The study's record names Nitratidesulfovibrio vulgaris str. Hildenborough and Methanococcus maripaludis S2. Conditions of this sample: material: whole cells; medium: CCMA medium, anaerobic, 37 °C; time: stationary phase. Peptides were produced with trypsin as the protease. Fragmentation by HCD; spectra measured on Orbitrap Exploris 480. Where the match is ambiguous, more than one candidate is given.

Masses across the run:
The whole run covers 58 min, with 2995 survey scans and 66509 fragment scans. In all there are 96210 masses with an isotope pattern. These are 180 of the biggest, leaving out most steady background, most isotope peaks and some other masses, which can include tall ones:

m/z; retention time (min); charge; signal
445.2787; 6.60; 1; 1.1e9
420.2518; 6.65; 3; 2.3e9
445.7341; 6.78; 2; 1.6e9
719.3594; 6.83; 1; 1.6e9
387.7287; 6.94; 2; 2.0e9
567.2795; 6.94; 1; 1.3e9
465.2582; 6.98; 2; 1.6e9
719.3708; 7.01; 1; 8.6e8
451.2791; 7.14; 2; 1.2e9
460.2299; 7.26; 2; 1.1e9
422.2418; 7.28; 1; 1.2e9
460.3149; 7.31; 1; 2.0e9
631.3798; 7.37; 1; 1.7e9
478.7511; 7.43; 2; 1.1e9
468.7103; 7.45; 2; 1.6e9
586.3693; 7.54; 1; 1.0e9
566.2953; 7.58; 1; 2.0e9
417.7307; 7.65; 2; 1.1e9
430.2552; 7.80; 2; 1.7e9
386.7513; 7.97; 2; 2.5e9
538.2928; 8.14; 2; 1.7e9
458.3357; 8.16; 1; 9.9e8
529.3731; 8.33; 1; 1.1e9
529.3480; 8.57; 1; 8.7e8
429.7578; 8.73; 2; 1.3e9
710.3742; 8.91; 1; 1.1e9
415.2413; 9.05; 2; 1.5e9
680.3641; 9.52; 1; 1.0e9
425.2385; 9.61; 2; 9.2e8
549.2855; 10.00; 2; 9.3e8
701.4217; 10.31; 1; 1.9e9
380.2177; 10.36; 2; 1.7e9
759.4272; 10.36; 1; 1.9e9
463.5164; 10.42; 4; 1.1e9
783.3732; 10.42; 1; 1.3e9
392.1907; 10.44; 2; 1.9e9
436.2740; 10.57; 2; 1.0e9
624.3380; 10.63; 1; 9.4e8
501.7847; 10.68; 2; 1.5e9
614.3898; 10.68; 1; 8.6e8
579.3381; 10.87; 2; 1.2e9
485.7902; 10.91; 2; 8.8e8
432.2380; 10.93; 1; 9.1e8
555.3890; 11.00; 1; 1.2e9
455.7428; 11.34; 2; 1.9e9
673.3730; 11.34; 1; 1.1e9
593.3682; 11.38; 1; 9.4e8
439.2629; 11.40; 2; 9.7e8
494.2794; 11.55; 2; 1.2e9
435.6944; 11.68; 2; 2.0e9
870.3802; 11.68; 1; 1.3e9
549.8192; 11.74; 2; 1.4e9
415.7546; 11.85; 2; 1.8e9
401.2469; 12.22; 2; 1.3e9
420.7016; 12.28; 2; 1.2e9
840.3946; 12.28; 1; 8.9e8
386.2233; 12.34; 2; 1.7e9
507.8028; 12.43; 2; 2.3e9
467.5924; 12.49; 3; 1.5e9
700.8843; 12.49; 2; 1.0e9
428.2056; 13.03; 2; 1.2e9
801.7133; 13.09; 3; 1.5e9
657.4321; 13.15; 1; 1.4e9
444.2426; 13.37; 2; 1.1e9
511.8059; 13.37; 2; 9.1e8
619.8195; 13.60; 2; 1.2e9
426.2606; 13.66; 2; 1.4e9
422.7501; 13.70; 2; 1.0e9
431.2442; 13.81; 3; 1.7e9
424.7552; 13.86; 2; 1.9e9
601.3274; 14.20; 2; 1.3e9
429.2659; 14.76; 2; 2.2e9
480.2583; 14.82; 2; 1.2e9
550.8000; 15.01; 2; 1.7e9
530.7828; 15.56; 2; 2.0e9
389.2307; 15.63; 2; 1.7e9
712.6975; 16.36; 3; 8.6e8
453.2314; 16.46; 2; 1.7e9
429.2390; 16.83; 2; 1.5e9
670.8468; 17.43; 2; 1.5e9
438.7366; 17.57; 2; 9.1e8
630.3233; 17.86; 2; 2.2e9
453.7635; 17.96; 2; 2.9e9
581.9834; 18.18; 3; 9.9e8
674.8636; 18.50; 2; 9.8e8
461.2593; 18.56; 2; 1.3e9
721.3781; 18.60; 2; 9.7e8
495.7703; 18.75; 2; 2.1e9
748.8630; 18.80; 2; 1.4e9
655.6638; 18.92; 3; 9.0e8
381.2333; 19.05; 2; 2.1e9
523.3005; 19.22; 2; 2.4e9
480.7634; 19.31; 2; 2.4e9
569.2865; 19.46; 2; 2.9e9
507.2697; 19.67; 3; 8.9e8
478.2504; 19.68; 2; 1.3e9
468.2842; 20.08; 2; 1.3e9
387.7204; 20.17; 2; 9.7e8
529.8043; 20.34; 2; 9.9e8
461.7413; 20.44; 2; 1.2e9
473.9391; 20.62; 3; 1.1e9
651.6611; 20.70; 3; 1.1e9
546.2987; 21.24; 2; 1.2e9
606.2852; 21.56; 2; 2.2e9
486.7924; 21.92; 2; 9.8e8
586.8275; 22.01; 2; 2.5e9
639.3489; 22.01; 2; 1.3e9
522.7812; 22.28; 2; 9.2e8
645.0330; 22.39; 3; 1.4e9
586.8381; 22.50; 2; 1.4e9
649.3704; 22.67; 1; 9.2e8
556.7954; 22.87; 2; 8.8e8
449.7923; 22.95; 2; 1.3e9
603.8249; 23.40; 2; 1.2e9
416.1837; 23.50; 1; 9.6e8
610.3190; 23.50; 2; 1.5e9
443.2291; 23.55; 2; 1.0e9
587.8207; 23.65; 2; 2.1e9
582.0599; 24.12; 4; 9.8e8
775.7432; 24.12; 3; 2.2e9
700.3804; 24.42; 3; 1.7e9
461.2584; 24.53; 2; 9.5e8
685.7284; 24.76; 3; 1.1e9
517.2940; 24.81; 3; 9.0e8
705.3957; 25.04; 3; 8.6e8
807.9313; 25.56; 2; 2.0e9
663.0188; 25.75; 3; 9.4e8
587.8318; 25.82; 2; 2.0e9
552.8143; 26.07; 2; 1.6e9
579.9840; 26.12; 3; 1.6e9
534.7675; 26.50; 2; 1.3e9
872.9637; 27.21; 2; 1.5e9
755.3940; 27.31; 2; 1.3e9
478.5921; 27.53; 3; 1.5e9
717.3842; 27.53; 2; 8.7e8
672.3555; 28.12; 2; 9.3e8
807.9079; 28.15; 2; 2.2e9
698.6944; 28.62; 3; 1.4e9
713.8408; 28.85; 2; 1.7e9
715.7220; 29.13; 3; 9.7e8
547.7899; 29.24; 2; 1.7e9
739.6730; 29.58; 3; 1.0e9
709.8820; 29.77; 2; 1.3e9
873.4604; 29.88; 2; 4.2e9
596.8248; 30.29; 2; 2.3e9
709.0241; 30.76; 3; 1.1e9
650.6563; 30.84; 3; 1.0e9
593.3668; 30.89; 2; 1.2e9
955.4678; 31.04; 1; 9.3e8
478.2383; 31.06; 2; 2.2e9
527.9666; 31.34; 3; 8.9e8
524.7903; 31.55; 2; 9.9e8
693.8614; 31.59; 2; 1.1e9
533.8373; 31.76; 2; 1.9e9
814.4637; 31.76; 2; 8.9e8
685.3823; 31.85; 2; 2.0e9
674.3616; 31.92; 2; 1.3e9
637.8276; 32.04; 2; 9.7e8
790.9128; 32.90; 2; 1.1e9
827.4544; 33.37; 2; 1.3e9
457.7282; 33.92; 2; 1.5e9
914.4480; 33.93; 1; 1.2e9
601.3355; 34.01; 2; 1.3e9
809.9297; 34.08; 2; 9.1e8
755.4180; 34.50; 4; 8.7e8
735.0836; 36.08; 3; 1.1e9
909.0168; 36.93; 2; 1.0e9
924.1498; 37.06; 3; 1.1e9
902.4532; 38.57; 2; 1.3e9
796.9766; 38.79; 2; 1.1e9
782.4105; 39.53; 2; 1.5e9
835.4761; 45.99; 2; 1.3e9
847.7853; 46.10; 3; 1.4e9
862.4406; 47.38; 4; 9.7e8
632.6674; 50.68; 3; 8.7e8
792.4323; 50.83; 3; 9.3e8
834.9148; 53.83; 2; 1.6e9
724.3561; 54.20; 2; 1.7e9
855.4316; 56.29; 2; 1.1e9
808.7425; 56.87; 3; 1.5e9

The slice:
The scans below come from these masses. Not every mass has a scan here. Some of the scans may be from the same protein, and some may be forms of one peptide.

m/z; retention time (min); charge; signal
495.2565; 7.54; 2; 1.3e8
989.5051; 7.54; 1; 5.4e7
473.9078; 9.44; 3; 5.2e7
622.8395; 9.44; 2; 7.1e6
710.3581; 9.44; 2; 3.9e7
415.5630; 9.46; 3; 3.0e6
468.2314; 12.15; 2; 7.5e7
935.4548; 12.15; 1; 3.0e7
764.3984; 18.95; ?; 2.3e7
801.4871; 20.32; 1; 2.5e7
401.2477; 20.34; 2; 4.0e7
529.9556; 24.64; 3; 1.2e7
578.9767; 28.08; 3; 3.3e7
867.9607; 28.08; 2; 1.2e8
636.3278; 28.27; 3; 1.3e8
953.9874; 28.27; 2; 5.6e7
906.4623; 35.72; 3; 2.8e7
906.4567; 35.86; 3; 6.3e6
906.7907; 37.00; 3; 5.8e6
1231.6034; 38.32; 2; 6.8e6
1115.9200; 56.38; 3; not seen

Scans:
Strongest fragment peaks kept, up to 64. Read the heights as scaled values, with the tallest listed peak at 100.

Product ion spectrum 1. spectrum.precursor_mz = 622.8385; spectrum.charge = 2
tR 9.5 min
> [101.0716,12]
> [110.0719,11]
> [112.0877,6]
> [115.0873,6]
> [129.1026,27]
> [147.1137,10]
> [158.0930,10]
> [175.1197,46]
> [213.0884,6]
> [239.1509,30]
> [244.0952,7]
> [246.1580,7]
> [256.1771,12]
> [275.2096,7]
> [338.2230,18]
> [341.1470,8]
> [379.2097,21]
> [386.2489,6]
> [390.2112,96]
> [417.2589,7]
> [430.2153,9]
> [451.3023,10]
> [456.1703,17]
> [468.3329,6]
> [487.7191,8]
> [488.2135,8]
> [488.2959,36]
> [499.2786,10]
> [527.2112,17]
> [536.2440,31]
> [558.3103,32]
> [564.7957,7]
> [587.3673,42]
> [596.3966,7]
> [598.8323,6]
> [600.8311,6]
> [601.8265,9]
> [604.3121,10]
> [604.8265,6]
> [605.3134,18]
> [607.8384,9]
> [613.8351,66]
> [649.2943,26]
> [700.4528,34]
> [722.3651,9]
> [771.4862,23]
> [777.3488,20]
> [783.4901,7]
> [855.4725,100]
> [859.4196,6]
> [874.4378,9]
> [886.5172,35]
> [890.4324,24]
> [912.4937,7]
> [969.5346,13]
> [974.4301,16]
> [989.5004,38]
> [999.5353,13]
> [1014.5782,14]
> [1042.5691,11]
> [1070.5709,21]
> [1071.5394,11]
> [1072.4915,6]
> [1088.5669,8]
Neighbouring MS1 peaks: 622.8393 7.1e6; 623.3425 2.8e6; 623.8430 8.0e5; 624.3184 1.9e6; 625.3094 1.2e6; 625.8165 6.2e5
Candidate sequences:
1. VRVLQGSDGSAR (prob. 0.90)
Fragment assignments: 101.0716 is imm Q, 112.0877 is imm R-NH3, 158.0930 is y1-NH3, 175.1197 is y1, 239.1509 is b2-NH3, 246.1580 is y2, 256.1771 is b2, 338.2230 is b3-NH3, 390.2112 is y4, 451.3023 is b4-NH3, 468.3329 is b4, 488.2135 is y5-NH3, 564.7957 is y11-NH3++, 596.3966 is b5, 613.8351 is parent-H2O++, 649.2943 is y7, 777.3488 is y8, 855.4725 is b8, 890.4324 is y9, 912.4937 is b9, 989.5004 is y10, 999.5353 is b10, 1042.5691 is a11, 1070.5709 is b11

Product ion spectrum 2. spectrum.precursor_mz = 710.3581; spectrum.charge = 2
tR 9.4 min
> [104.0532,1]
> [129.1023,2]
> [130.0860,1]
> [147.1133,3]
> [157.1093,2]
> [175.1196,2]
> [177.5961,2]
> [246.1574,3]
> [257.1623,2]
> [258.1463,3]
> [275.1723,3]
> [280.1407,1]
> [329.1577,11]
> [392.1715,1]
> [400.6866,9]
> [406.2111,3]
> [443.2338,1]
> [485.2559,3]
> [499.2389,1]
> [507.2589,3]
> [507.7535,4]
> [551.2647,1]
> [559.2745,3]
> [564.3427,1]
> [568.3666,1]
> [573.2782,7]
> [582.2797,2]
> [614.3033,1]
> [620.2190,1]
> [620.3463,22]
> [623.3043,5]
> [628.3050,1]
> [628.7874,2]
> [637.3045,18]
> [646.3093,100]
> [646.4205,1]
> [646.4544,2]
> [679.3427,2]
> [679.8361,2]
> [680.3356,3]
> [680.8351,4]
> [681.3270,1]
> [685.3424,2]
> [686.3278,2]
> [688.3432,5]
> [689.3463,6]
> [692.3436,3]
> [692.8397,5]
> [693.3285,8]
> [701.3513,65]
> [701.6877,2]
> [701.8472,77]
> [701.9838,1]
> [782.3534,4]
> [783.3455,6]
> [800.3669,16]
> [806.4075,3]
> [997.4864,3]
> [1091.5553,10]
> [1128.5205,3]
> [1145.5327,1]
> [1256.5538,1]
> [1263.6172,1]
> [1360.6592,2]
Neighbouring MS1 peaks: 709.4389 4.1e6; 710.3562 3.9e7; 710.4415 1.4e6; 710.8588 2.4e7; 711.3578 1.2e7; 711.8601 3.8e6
Candidate sequences:
1. RGDREADLTMQK (prob. 0.99)
Fragment assignments: 104.0532 is imm M, 129.1023 is y1-H2O, 130.0860 is y1-NH3, 147.1133 is y1, 257.1623 is y2-H2O, 258.1463 is y2-NH3, 275.1723 is y2, 329.1577 is b3, 392.1715 is b7-NH3++, 400.6866 is b7++, 406.2111 is y3, 485.2559 is b4, 499.2389 is b9-NH3++, 507.2589 is y4, 507.7535 is b9++, 573.2782 is b10++, 614.3033 is b5, 620.3463 is y5, 623.3043 is y11-H2O++, 628.3050 is b11-H2O++, 628.7874 is b11-NH3++, 637.3045 is b11++, 685.3424 is b6, 701.3513 is parent-H2O++, 701.8472 is parent-NH3++, 782.3534 is b7-H2O, 783.3455 is b7-NH3, 800.3669 is b7, 806.4075 is y7, 1091.5553 is y9, 1128.5205 is b10-NH3, 1145.5327 is b10, 1263.6172 is y11

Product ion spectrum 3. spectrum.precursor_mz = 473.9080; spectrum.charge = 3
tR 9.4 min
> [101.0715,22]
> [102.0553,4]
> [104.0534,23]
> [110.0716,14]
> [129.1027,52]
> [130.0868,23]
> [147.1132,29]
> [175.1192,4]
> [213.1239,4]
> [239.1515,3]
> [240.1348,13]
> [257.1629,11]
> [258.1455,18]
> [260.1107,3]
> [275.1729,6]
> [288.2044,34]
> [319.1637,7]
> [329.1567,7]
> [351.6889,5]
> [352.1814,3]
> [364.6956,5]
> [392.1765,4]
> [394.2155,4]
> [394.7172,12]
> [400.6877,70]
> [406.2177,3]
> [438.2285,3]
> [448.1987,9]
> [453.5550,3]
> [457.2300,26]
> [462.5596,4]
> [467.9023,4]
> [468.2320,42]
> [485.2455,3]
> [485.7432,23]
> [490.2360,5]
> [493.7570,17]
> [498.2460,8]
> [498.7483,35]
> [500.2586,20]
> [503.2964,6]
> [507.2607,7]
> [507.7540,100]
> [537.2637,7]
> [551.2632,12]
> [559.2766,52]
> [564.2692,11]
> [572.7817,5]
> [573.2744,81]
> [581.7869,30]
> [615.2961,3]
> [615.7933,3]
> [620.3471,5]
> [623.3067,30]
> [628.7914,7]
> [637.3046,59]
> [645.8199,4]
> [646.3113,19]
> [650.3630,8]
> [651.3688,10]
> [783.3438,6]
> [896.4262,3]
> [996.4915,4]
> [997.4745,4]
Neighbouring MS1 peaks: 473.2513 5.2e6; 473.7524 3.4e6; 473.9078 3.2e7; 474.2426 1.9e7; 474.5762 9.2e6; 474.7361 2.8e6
Same neutral mass as scan 2, at another charge and at about the same time. The peaks in common include scan 2's b9++, b10++, b11++, y1, y2, y3, y4 and y5.
Candidate sequences:
1. RGDREADLTMQK (prob. 0.99)
Fragment assignments: 101.0715 is imm Q, 102.0553 is imm E, 104.0534 is imm M, 129.1027 is y1-H2O, 130.0868 is y1-NH3, 147.1132 is y1, 257.1629 is y2-H2O, 258.1455 is y2-NH3, 275.1729 is y2, 329.1567 is b3, 392.1765 is b7-NH3++, 400.6877 is b7++, 406.2177 is y3, 457.2300 is b8++, 467.9023 is parent-H2O+++, 468.2320 is y8++, 490.2360 is y4-NH3, 498.7483 is b9-H2O++, 507.2607 is y4, 507.7540 is b9++, 564.2692 is b10-H2O++, 573.2744 is b10++, 620.3471 is y5, 623.3067 is y11-H2O++, 628.7914 is b11-NH3++, 637.3046 is b11++, 783.3438 is b7-NH3, 896.4262 is b8-NH3, 996.4915 is b9-H2O, 997.4745 is b9-NH3

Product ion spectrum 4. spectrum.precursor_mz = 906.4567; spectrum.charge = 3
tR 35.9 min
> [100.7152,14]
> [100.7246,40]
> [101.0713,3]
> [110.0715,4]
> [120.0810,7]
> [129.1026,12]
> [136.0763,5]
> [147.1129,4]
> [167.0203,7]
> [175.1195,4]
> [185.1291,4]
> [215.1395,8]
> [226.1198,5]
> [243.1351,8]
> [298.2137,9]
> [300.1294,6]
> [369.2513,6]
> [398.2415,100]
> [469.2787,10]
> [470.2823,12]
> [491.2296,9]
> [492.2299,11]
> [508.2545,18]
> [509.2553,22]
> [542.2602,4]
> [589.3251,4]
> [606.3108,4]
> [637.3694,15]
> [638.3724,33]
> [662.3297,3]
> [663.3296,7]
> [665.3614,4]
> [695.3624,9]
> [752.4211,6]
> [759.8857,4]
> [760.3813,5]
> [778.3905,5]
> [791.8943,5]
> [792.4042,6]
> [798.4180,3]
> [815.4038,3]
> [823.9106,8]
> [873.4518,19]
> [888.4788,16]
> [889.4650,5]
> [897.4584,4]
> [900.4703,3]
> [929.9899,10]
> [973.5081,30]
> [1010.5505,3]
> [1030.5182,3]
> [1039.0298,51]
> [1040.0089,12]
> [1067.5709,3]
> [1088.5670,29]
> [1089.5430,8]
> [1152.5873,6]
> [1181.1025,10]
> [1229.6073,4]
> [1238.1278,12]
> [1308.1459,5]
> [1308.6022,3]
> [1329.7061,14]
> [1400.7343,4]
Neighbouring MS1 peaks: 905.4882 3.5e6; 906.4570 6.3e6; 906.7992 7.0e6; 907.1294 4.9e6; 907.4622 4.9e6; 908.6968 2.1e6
Candidate sequences:
1. LENGQVMSIVQEPDEVFTVGDRVR (prob. 0.90)
Fragment assignments: 101.0713 is imm Q, 120.0810 is imm F, 175.1195 is y1, 215.1395 is a2, 243.1351 is b2, 300.1294 is internal-NGQ, 542.2602 is b5, 589.3251 is y10++, 695.3624 is y12++, 759.8857 is y13++, 760.3813 is y13++ iso1, 815.4038 is y14-NH3++, 823.9106 is y14++, 873.4518 is y15++, 900.4703 is parent-H2O+++, 929.9899 is y16++, 973.5081 is y17++, 1030.5182 is y18-NH3++, 1039.0298 is y18++, 1088.5670 is y19++, 1152.5873 is y20++, 1181.1025 is y21++, 1229.6073 is y22-NH3++, 1238.1278 is y22++

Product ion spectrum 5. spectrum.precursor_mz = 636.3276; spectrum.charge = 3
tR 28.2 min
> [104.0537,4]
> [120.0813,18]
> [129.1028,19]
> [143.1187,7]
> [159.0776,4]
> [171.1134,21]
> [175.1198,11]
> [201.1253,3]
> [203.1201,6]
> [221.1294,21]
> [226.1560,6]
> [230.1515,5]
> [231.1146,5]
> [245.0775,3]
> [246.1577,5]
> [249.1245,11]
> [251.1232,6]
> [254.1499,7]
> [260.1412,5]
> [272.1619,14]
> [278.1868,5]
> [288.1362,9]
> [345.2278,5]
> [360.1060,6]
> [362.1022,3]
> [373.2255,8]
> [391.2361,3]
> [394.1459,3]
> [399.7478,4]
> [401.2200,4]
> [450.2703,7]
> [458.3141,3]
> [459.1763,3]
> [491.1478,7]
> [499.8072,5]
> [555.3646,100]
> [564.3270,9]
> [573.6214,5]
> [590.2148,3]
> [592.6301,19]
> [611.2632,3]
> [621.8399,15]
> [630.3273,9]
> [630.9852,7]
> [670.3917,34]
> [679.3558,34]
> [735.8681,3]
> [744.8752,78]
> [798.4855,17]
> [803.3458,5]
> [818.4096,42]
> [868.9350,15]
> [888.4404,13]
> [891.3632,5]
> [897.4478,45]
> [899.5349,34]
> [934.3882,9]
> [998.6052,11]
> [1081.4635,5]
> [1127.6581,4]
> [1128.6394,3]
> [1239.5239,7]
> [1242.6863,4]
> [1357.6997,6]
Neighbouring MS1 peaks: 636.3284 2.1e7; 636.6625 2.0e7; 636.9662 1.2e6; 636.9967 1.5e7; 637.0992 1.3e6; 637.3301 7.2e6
Candidate sequences:
1. LGTFMDDEVTKDPIVAR (prob. 0.99)
Fragment assignments: 104.0537 is imm M, 120.0813 is imm F, 143.1187 is a2, 159.0776 is internal-GT, 171.1134 is b2, 175.1198 is y1, 201.1253 is internal-VT, 221.1294 is internal-TF-CO, 230.1515 is internal-TK, 231.1146 is internal-TF-H2O, 245.0775 is internal-DE, 246.1577 is y2, 249.1245 is internal-TF, 254.1499 is b3-H2O, 272.1619 is b3, 278.1868 is y5++, 345.2278 is y3, 360.1060 is internal-DDE, 362.1022 is internal-MDD, 391.2361 is y7-NH3++, 394.1459 is internal-FMD, 399.7478 is y7++, 401.2200 is b4-H2O, 450.2703 is y8++, 458.3141 is y4, 459.1763 is internal-DDEV, 491.1478 is internal-MDDE, 499.8072 is y9++, 555.3646 is y5, 564.3270 is y10++, 621.8399 is y11++, 630.3273 is parent-H2O+++, 670.3917 is y6, 679.3558 is y12++, 735.8681 is y13-H2O++, 744.8752 is y13++, 798.4855 is y7, 818.4096 is y14++, 868.9350 is y15++, 888.4404 is y16-H2O++, 891.3632 is b8-H2O, 897.4478 is y16++, 899.5349 is y8, 998.6052 is y9, 1127.6581 is y10, 1242.6863 is y11, 1357.6997 is y12

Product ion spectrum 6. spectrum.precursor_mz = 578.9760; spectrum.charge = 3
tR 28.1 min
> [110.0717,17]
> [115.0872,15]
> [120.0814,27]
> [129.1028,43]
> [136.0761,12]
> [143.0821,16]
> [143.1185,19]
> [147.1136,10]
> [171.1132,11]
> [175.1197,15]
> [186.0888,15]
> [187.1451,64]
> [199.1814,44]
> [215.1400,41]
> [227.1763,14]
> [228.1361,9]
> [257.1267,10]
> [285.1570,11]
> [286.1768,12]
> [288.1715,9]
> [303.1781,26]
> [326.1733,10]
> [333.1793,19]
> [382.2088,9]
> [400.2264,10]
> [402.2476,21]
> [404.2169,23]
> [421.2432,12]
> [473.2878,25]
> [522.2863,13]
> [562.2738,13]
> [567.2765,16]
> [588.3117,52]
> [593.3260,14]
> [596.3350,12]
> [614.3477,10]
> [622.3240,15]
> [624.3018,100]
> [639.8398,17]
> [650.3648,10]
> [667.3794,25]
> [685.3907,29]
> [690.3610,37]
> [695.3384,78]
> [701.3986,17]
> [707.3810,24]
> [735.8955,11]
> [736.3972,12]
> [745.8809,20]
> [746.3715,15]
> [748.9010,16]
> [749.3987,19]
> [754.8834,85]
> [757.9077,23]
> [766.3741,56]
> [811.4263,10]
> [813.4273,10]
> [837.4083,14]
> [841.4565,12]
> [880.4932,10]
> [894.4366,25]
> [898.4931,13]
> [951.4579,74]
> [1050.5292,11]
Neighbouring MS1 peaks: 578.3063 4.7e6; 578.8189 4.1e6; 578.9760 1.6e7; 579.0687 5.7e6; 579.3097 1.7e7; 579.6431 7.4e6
Candidate sequences:
1. TLATLGGAVGGAAAGYAGEK (prob. 0.99)
Fragment assignments: 115.0872 is internal-AA-CO, 129.1028 is y1-H2O, 136.0761 is imm Y, 143.0821 is internal-AA, 143.1185 is internal-LG-CO, 147.1136 is y1, 171.1132 is internal-LG, 186.0888 is internal-GGA, 187.1451 is a2, 215.1400 is b2, 228.1361 is internal-LGG, 257.1267 is internal-GGAA, 285.1570 is internal-GGAV, 286.1768 is b3, 333.1793 is y3, 404.2169 is y4, 567.2765 is y5, 596.3350 is b7-H2O, 614.3477 is b7, 624.3018 is y6, 667.3794 is b8-H2O, 685.3907 is b8, 695.3384 is y7, 766.3741 is y8, 837.4083 is y9, 880.4932 is b11-H2O, 894.4366 is y10, 898.4931 is b11, 951.4579 is y11, 1050.5292 is y12

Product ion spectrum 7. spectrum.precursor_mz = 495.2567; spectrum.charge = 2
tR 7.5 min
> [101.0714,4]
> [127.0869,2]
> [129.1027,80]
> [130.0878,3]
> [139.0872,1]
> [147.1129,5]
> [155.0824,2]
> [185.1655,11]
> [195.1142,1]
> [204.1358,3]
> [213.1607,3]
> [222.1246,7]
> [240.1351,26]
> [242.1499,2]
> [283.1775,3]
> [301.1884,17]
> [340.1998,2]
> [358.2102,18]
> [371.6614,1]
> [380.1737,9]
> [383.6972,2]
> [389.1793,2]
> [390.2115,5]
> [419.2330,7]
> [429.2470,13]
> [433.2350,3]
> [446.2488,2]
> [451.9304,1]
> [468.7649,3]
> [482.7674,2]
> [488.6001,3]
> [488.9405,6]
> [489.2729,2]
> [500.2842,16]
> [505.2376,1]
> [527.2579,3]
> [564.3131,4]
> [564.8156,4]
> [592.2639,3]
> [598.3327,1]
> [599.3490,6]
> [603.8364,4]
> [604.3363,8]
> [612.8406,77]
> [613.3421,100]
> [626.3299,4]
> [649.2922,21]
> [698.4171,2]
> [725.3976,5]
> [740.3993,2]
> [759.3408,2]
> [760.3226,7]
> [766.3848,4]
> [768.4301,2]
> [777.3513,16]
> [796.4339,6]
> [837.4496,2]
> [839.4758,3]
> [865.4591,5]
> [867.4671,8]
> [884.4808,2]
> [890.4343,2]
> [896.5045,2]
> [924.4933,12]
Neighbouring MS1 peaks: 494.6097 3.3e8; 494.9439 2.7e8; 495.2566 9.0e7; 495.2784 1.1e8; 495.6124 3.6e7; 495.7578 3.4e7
Relative to scan 1, the neutral mass is about 255.16 Da lighter. The peaks in common include scan 1's y4, y7, y8 and y9.
Candidate sequences:
1. VLQGSDGSAR (prob. 0.90)
Fragment assignments: 101.0714 is imm Q, 185.1655 is a2, 213.1607 is b2, 380.1737 is y8-H2O++, 389.1793 is y8++, 390.2115 is y4, 505.2376 is y5, 649.2922 is y7, 759.3408 is y8-H2O, 760.3226 is y8-NH3, 777.3513 is y8, 890.4343 is y9

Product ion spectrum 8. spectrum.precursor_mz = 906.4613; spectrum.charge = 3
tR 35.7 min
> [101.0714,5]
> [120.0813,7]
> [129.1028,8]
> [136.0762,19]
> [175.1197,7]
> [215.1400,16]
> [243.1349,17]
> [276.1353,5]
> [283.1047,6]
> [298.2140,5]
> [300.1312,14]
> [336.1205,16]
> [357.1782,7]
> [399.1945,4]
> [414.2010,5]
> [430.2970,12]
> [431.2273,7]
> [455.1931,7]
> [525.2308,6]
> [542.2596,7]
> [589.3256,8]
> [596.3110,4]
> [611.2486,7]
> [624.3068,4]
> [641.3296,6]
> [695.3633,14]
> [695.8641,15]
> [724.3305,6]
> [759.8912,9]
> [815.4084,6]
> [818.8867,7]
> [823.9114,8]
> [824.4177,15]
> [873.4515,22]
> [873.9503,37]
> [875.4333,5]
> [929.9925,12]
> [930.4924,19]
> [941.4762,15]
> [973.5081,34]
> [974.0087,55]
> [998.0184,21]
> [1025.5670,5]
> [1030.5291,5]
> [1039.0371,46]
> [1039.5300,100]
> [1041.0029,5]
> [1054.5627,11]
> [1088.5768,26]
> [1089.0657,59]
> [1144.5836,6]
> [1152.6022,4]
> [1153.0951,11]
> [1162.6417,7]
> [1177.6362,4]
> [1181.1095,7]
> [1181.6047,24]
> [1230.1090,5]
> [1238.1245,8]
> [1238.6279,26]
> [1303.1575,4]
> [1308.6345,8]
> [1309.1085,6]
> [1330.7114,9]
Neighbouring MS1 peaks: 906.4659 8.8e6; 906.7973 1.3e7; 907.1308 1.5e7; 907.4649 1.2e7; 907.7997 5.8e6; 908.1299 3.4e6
The same precursor as scan 4 and at about the same time. The peaks in common include scan 4's y15++, y16++, y17++, y18++, y19++, y20++, y21++ and y22++.
Candidate sequences:
1. LENGQVMSIVQEPDEVFTVGDRVR (prob. 0.99)
Fragment assignments: 101.0714 is imm Q, 120.0813 is imm F, 175.1197 is y1, 215.1400 is a2, 243.1349 is b2, 300.1312 is internal-NGQ, 357.1782 is b3, 414.2010 is b4, 430.2970 is y3, 525.2308 is b5-NH3, 542.2596 is b5, 589.3256 is y10++, 624.3068 is b6-NH3, 641.3296 is b6, 695.3633 is y12++, 695.8641 is y12++ iso1, 759.8912 is y13++, 815.4084 is y14-NH3++, 823.9114 is y14++, 824.4177 is y14++ iso1, 873.4515 is y15++, 873.9503 is y15++ iso1, 929.9925 is y16++, 930.4924 is y16++ iso1, 973.5081 is y17++, 974.0087 is y17++ iso1, 1030.5291 is y18-NH3++, 1039.0371 is y18++, 1039.5300 is y18++ iso1, 1088.5768 is y19++, 1152.6022 is y20++, 1177.6362 is y10, 1181.1095 is y21++, 1181.6047 is b11-H2O, 1238.1245 is y22++

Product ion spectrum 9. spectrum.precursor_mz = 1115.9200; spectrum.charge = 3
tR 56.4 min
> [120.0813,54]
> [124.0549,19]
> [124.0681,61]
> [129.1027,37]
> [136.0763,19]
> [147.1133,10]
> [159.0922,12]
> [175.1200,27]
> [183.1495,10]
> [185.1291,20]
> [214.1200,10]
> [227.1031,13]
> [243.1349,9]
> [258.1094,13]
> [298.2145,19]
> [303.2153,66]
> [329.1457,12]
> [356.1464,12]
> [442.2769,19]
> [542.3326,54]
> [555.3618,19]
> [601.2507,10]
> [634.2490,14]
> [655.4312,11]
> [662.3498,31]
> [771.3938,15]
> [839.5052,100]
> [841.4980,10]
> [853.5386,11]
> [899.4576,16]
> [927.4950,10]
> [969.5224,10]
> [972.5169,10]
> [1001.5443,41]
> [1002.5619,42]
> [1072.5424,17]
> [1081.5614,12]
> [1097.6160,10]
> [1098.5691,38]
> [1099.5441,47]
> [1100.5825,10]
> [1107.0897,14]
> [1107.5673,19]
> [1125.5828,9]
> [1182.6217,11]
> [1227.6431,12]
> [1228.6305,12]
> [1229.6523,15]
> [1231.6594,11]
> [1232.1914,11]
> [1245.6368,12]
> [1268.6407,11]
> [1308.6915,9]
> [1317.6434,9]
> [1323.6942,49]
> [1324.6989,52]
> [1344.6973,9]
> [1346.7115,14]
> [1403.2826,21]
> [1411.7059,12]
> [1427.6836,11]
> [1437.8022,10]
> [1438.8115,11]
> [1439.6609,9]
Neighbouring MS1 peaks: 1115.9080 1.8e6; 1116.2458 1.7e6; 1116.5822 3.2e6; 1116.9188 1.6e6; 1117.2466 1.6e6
Candidate sequences:
1. EQLSEAAGLTVEFIAALEEDNLYPSIGPLQK (prob. 0.90)
Fragment assignments: 120.0813 is imm F, 129.1027 is y1-H2O, 136.0763 is imm Y, 147.1133 is y1, 258.1094 is b2, 329.1457 is internal-EAAG, 542.3326 is y5, 839.5052 is y8, 899.4576 is b9, 1002.5619 is y9, 1081.5614 is b11-H2O, 1097.6160 is y10-H2O, 1099.5441 is b11, 1344.6973 is y12

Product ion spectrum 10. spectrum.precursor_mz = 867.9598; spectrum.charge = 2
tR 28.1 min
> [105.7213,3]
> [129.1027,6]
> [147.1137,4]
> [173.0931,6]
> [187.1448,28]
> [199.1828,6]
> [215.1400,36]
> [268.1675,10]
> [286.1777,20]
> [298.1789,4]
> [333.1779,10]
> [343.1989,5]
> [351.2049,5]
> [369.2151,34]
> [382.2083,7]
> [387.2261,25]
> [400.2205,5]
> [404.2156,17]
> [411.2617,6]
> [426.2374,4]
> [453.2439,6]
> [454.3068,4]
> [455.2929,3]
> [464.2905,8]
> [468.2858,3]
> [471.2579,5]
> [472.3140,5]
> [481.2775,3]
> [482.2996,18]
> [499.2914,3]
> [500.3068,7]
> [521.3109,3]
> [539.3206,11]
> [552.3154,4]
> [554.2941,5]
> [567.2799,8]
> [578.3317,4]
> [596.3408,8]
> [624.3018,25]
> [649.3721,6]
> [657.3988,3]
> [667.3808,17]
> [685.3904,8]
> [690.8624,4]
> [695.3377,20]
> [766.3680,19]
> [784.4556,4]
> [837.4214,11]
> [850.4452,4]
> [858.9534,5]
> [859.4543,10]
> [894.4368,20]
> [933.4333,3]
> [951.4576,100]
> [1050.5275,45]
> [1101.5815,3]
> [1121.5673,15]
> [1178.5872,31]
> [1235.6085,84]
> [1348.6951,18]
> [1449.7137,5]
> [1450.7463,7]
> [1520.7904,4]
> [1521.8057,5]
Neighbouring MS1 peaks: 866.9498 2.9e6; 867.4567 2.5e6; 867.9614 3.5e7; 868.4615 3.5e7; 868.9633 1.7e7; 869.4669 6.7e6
The same neutral mass as scan 6, at another charge and at about the same time. Recurring here: that scan's y4, y5, y6, y7, y9, y10, y11 and y12.
Candidate sequences:
1. TLATLGGAVGGAAAGYAGEK (prob. 0.99)
Fragment assignments: 129.1027 is y1-H2O, 147.1137 is y1, 173.0931 is internal-AT, 187.1448 is a2, 215.1400 is b2, 268.1675 is b3-H2O, 286.1777 is b3, 333.1779 is y3, 343.1989 is internal-ATLG, 369.2151 is b4-H2O, 387.2261 is b4, 404.2156 is y4, 472.3140 is a5, 482.2996 is b5-H2O, 500.3068 is b5, 539.3206 is b6-H2O, 567.2799 is y5, 596.3408 is b7-H2O, 624.3018 is y6, 657.3988 is a8, 667.3808 is b8-H2O, 685.3904 is b8, 695.3377 is y7, 784.4556 is b9, 837.4214 is y9, 858.9534 is parent-H2O++, 894.4368 is y10, 951.4576 is y11, 1050.5275 is y12, 1121.5673 is y13, 1178.5872 is y14, 1235.6085 is y15, 1348.6951 is y16, 1520.7904 is y18, 1521.8057 is y18 iso1

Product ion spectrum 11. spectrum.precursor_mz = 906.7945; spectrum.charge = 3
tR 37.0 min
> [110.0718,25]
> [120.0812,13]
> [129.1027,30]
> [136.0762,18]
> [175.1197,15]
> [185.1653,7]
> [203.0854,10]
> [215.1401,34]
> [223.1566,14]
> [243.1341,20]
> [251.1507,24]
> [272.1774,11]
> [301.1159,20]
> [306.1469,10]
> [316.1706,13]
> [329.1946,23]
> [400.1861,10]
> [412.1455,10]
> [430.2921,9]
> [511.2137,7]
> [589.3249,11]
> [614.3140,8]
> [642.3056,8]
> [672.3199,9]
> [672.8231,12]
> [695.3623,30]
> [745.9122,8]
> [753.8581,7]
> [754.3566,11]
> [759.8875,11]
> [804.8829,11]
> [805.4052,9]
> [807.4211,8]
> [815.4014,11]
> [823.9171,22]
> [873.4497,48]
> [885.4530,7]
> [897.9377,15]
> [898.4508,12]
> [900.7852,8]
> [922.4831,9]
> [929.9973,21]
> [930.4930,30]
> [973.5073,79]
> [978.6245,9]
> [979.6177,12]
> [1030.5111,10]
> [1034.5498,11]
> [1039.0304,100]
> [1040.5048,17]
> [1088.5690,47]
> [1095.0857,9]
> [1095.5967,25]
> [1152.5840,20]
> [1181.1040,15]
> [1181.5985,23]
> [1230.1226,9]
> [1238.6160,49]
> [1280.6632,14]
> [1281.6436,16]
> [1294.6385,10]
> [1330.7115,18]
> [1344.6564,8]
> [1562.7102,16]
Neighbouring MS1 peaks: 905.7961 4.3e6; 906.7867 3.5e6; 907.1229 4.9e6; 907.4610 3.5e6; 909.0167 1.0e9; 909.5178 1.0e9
Relative to scan 8, this peptide measures about 1.00 Da heavier. Shared peaks include scan 8's y14++, y15++, y16++, y17++, y18++, y19++, y20++ and y21++. Moved by the same mass, divided by the ion's charge: scan 8's y22++ to 1238.6160.
Candidate sequences:
1. LEN(+0.98)GQVMSIVQEPDEVFTVGDRVR (prob. 0.95)
Fragment assignments: 120.0812 is imm F, 175.1197 is y1, 215.1401 is a2, 243.1341 is b2, 301.1159 is internal-N(+0.98)GQ, 400.1861 is internal-N(+0.98)GQV, 430.2921 is y3, 589.3249 is y10++, 614.3140 is a6, 642.3056 is b6, 695.3623 is y12++, 759.8875 is y13++, 815.4014 is y14-NH3++, 823.9171 is y14++, 873.4497 is y15++, 900.7852 is parent-H2O+++, 929.9973 is y16++, 930.4930 is y16++ iso1, 973.5073 is y17++, 1030.5111 is y18-NH3++, 1039.0304 is y18++, 1088.5690 is y19++, 1152.5840 is y20++, 1181.1040 is y21++, 1181.5985 is y21++ iso1, 1230.1226 is y22-NH3++, 1238.6160 is y22++, 1294.6385 is y23-NH3++

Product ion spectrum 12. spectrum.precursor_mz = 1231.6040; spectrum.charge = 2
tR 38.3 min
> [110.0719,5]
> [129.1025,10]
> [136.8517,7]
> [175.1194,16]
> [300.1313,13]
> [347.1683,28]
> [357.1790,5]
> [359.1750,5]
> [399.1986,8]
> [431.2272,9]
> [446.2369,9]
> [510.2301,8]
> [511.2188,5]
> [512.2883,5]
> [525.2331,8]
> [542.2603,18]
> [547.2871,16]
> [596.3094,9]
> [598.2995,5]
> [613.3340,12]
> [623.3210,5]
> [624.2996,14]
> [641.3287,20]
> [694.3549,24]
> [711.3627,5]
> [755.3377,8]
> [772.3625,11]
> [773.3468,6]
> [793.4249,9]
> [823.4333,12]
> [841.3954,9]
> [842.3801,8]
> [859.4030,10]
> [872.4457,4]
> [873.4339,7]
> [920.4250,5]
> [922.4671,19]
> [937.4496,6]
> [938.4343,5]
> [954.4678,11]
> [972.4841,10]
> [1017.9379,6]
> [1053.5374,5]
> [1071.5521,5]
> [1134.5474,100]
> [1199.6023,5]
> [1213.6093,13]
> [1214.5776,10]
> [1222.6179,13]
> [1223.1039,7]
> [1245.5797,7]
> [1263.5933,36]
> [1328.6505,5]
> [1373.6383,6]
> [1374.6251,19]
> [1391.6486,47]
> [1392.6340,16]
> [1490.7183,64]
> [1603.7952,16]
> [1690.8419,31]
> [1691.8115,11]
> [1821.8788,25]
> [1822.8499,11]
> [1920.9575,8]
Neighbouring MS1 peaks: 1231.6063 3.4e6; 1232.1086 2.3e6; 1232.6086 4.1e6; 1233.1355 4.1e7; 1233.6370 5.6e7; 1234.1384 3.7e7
Against scan 8, this peptide measures about 255.17 Da lighter. Shared peaks include that scan's b3, b5, b6 and y1. Moved by the same mass: scan 8's y10 to 922.4671 (y8 here).
Candidate sequences:
1. LENGQVMSIVQEPDEVFTVGDR (prob. 0.99)
Fragment assignments: 175.1194 is y1, 300.1313 is internal-NGQ, 347.1683 is y3, 357.1790 is b3, 359.1750 is internal-QVM, 399.1986 is internal-NGQV, 446.2369 is y4, 525.2331 is b5-NH3, 542.2603 is b5, 547.2871 is y5, 613.3340 is a6, 623.3210 is b6-H2O, 624.2996 is b6-NH3, 641.3287 is b6, 694.3549 is y6, 755.3377 is b7-NH3, 772.3625 is b7, 793.4249 is y7, 841.3954 is b8-H2O, 842.3801 is b8-NH3, 859.4030 is b8, 922.4671 is y8, 954.4678 is b9-H2O, 972.4841 is b9, 1053.5374 is b10-H2O, 1071.5521 is b10, 1134.5474 is y10, 1199.6023 is b11, 1245.5797 is y11-H2O, 1263.5933 is y11, 1328.6505 is b12, 1373.6383 is y12-H2O, 1374.6251 is y12-NH3, 1391.6486 is y12, 1490.7183 is y13, 1603.7952 is y14, 1690.8419 is y15, 1821.8788 is y16, 1920.9575 is y17

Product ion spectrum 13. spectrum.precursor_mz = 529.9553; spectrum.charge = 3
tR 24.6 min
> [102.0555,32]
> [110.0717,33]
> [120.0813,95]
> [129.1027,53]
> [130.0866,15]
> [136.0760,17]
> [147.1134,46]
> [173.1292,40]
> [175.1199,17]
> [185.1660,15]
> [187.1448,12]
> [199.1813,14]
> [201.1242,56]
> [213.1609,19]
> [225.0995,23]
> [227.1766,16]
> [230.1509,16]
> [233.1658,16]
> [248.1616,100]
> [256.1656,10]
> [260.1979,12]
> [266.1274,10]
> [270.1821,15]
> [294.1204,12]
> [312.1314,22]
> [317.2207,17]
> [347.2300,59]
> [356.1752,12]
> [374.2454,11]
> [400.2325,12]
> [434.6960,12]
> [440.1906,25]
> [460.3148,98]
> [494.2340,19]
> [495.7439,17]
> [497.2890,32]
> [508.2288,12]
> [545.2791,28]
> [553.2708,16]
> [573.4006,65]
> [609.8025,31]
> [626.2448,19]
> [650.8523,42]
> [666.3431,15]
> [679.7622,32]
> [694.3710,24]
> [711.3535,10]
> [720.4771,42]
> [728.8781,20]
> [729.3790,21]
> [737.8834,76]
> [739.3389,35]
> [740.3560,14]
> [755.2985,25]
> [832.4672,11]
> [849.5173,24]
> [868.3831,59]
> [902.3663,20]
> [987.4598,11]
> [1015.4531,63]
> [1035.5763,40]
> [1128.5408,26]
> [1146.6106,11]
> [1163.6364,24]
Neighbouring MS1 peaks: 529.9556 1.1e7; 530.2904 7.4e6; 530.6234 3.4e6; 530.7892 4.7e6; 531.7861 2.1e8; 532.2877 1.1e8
Candidate sequences:
1. LSSHQGEEFILVTK (prob. 0.99)
Fragment assignments: 102.0555 is imm E, 110.0717 is imm H, 120.0813 is imm F, 129.1027 is y1-H2O, 130.0866 is y1-NH3, 147.1134 is y1, 173.1292 is a2, 185.1660 is internal-LV-CO, 199.1813 is internal-IL-CO, 201.1242 is b2, 213.1609 is internal-LV, 225.0995 is internal-SH, 227.1766 is internal-IL, 230.1509 is y2-H2O, 248.1616 is y2, 266.1274 is internal-HQ, 294.1204 is internal-SSH-H2O, 312.1314 is internal-SSH, 347.2300 is y3, 374.2454 is internal-FIL, 434.6960 is b8++, 440.1906 is internal-SSHQ, 460.3148 is y4, 508.2288 is b9++, 553.2708 is b5, 573.4006 is y5, 650.8523 is y11++, 694.3710 is y12++, 728.8781 is y13-H2O++, 729.3790 is y13-H2O++ iso1, 737.8834 is y13++, 739.3389 is b7, 849.5173 is y7, 868.3831 is b8, 987.4598 is a9, 1015.4531 is b9, 1035.5763 is y9, 1128.5408 is b10, 1146.6106 is y10-NH3, 1163.6364 is y10

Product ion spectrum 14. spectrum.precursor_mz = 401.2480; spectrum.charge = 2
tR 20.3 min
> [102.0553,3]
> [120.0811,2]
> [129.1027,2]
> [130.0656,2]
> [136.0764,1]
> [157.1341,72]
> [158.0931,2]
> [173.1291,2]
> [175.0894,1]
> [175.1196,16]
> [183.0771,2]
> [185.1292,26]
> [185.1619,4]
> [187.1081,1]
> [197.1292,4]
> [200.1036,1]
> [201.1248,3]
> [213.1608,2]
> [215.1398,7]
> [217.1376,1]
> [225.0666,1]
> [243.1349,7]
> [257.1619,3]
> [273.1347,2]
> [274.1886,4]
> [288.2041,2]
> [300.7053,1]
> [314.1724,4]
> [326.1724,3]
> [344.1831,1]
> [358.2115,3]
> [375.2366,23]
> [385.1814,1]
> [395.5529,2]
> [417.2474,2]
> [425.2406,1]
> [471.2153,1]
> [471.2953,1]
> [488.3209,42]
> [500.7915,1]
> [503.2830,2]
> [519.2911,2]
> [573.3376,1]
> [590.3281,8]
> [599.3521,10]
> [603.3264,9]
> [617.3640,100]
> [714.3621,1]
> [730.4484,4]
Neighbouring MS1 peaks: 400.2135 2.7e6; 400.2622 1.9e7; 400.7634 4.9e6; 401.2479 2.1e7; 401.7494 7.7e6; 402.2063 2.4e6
Candidate sequences:
1. ALEITVR (prob. 0.99)
Fragment assignments: 102.0553 is imm E, 157.1341 is a2, 158.0931 is y1-NH3, 173.1291 is internal-TV-CO, 175.1196 is y1, 185.1292 is b2, 197.1292 is internal-IT-H2O, 201.1248 is internal-TV, 215.1398 is internal-IT, 243.1349 is internal-LE, 257.1619 is y2-NH3, 274.1886 is y2, 314.1724 is b3, 326.1724 is internal-EIT-H2O, 344.1831 is internal-EIT, 358.2115 is y3-NH3, 375.2366 is y3, 471.2953 is y4-NH3, 488.3209 is y4, 599.3521 is y5-H2O, 617.3640 is y5, 730.4484 is y6

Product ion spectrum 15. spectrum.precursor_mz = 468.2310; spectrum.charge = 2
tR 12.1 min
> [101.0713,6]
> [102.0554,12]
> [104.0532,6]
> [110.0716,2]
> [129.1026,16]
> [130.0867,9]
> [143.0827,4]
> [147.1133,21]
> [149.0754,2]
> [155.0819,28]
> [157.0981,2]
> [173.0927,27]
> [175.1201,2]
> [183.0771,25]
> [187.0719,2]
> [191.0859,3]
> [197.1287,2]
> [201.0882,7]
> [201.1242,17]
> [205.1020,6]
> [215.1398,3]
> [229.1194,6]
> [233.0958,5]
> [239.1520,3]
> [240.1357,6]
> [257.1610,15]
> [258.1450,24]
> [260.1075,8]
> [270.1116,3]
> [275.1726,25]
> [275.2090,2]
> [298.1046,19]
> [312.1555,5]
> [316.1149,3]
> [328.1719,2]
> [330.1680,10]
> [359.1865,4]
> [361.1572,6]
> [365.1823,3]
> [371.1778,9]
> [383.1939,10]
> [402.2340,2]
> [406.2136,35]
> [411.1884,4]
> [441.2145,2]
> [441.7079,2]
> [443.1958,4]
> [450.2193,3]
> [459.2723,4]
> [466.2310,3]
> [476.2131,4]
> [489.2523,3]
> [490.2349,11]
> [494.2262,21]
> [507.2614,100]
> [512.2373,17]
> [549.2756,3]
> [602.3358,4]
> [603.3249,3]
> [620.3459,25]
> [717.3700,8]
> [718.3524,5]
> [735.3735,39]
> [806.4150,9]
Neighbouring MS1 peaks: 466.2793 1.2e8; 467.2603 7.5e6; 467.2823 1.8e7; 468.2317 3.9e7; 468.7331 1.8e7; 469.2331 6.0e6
Compared with scan 2, this peptide measures about 484.25 Da lighter. Recurring here: scan 2's y1, y2, y3, y4, y5 and y7. Moved by the same mass: scan 2's b6 to 201.0882 (b2 here), b7 to 316.1149 (b3 here).
Candidate sequences:
1. EADLTMQK (prob. 0.99)
Fragment assignments: 101.0713 is imm Q, 102.0554 is a1, 104.0532 is imm M, 129.1026 is y1-H2O, 130.0867 is y1-NH3, 147.1133 is y1, 173.0927 is a2, 183.0771 is b2-H2O, 187.0719 is internal-AD, 197.1287 is internal-LT-H2O, 201.0882 is b2, 201.1242 is internal-DL-CO, 205.1020 is internal-TM-CO, 215.1398 is internal-LT, 229.1194 is internal-DL, 233.0958 is internal-TM, 257.1610 is y2-H2O, 258.1450 is y2-NH3, 260.1075 is internal-MQ, 275.1726 is y2, 298.1046 is b3-H2O, 312.1555 is internal-DLT-H2O, 316.1149 is b3, 330.1680 is internal-DLT, 359.1865 is y6-H2O++, 361.1572 is internal-TMQ, 406.2136 is y3, 411.1884 is b4-H2O, 489.2523 is y4-H2O, 490.2349 is y4-NH3, 507.2614 is y4, 512.2373 is b5-H2O, 602.3358 is y5-H2O, 603.3249 is y5-NH3, 620.3459 is y5, 717.3700 is y6-H2O, 718.3524 is y6-NH3, 735.3735 is y6, 806.4150 is y7

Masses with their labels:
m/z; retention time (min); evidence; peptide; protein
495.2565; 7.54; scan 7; VLQGSDGSAR; Lipoprotein, putative (Q729C3)
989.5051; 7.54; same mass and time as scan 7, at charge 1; VLQGSDGSAR; Lipoprotein, putative (Q729C3)
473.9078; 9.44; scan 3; RGDREADLTMQK; DNA-binding protein (Q726P0)
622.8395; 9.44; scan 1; VRVLQGSDGSAR; Lipoprotein, putative (Q729C3)
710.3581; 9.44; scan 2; RGDREADLTMQK; DNA-binding protein (Q726P0)
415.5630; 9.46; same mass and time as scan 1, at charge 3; VRVLQGSDGSAR; Lipoprotein, putative (Q729C3)
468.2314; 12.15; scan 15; EADLTMQK; DNA-binding protein (Q726P0)
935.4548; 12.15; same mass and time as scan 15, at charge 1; EADLTMQK; DNA-binding protein (Q726P0)
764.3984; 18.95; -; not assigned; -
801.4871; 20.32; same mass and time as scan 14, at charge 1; ALEITVR; Lipoprotein, putative (Q729C3)
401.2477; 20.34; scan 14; ALEITVR; Lipoprotein, putative (Q729C3)
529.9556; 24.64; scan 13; LSSHQGEEFILVTK; DNA-binding protein (Q726P0)
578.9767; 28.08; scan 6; TLATLGGAVGGAAAGYAGEK; Lipoprotein, putative (Q729C3)
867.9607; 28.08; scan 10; TLATLGGAVGGAAAGYAGEK; Lipoprotein, putative (Q729C3)
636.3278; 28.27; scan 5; LGTFMDDEVTKDPIVAR; DNA-binding protein (Q726P0)
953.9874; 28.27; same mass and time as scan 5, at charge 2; LGTFMDDEVTKDPIVAR; DNA-binding protein (Q726P0)
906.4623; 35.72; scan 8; LENGQVMSIVQEPDEVFTVGDRVR; Lipoprotein, putative (Q729C3)
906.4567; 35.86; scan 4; LENGQVMSIVQEPDEVFTVGDRVR; Lipoprotein, putative (Q729C3)
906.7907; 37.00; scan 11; LEN(+0.98)GQVMSIVQEPDEVFTVGDRVR; Lipoprotein, putative (Q729C3)
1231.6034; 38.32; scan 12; LENGQVMSIVQEPDEVFTVGDR; Lipoprotein, putative (Q729C3)
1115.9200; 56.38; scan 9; EQLSEAAGLTVEFIAALEEDNLYPSIGPLQK; DNA-binding protein (Q726P0)

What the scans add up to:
- Scans 1, 4, 6, 7, 8, 10, 11, 12 and 14: 6 peptides of Lipoprotein, putative (DVU_2428, Q729C3, Nitratidesulfovibrio vulgaris). These scans cover residues 83-102 and 109-149 of its 152 residues.
- Scans 2, 3, 5, 9, 13 and 15: 5 peptides of DNA-binding protein (DVU_3066, Q726P0, Nitratidesulfovibrio vulgaris). These scans cover residues 22-52, 61-89 and 128-141 of its 189 residues.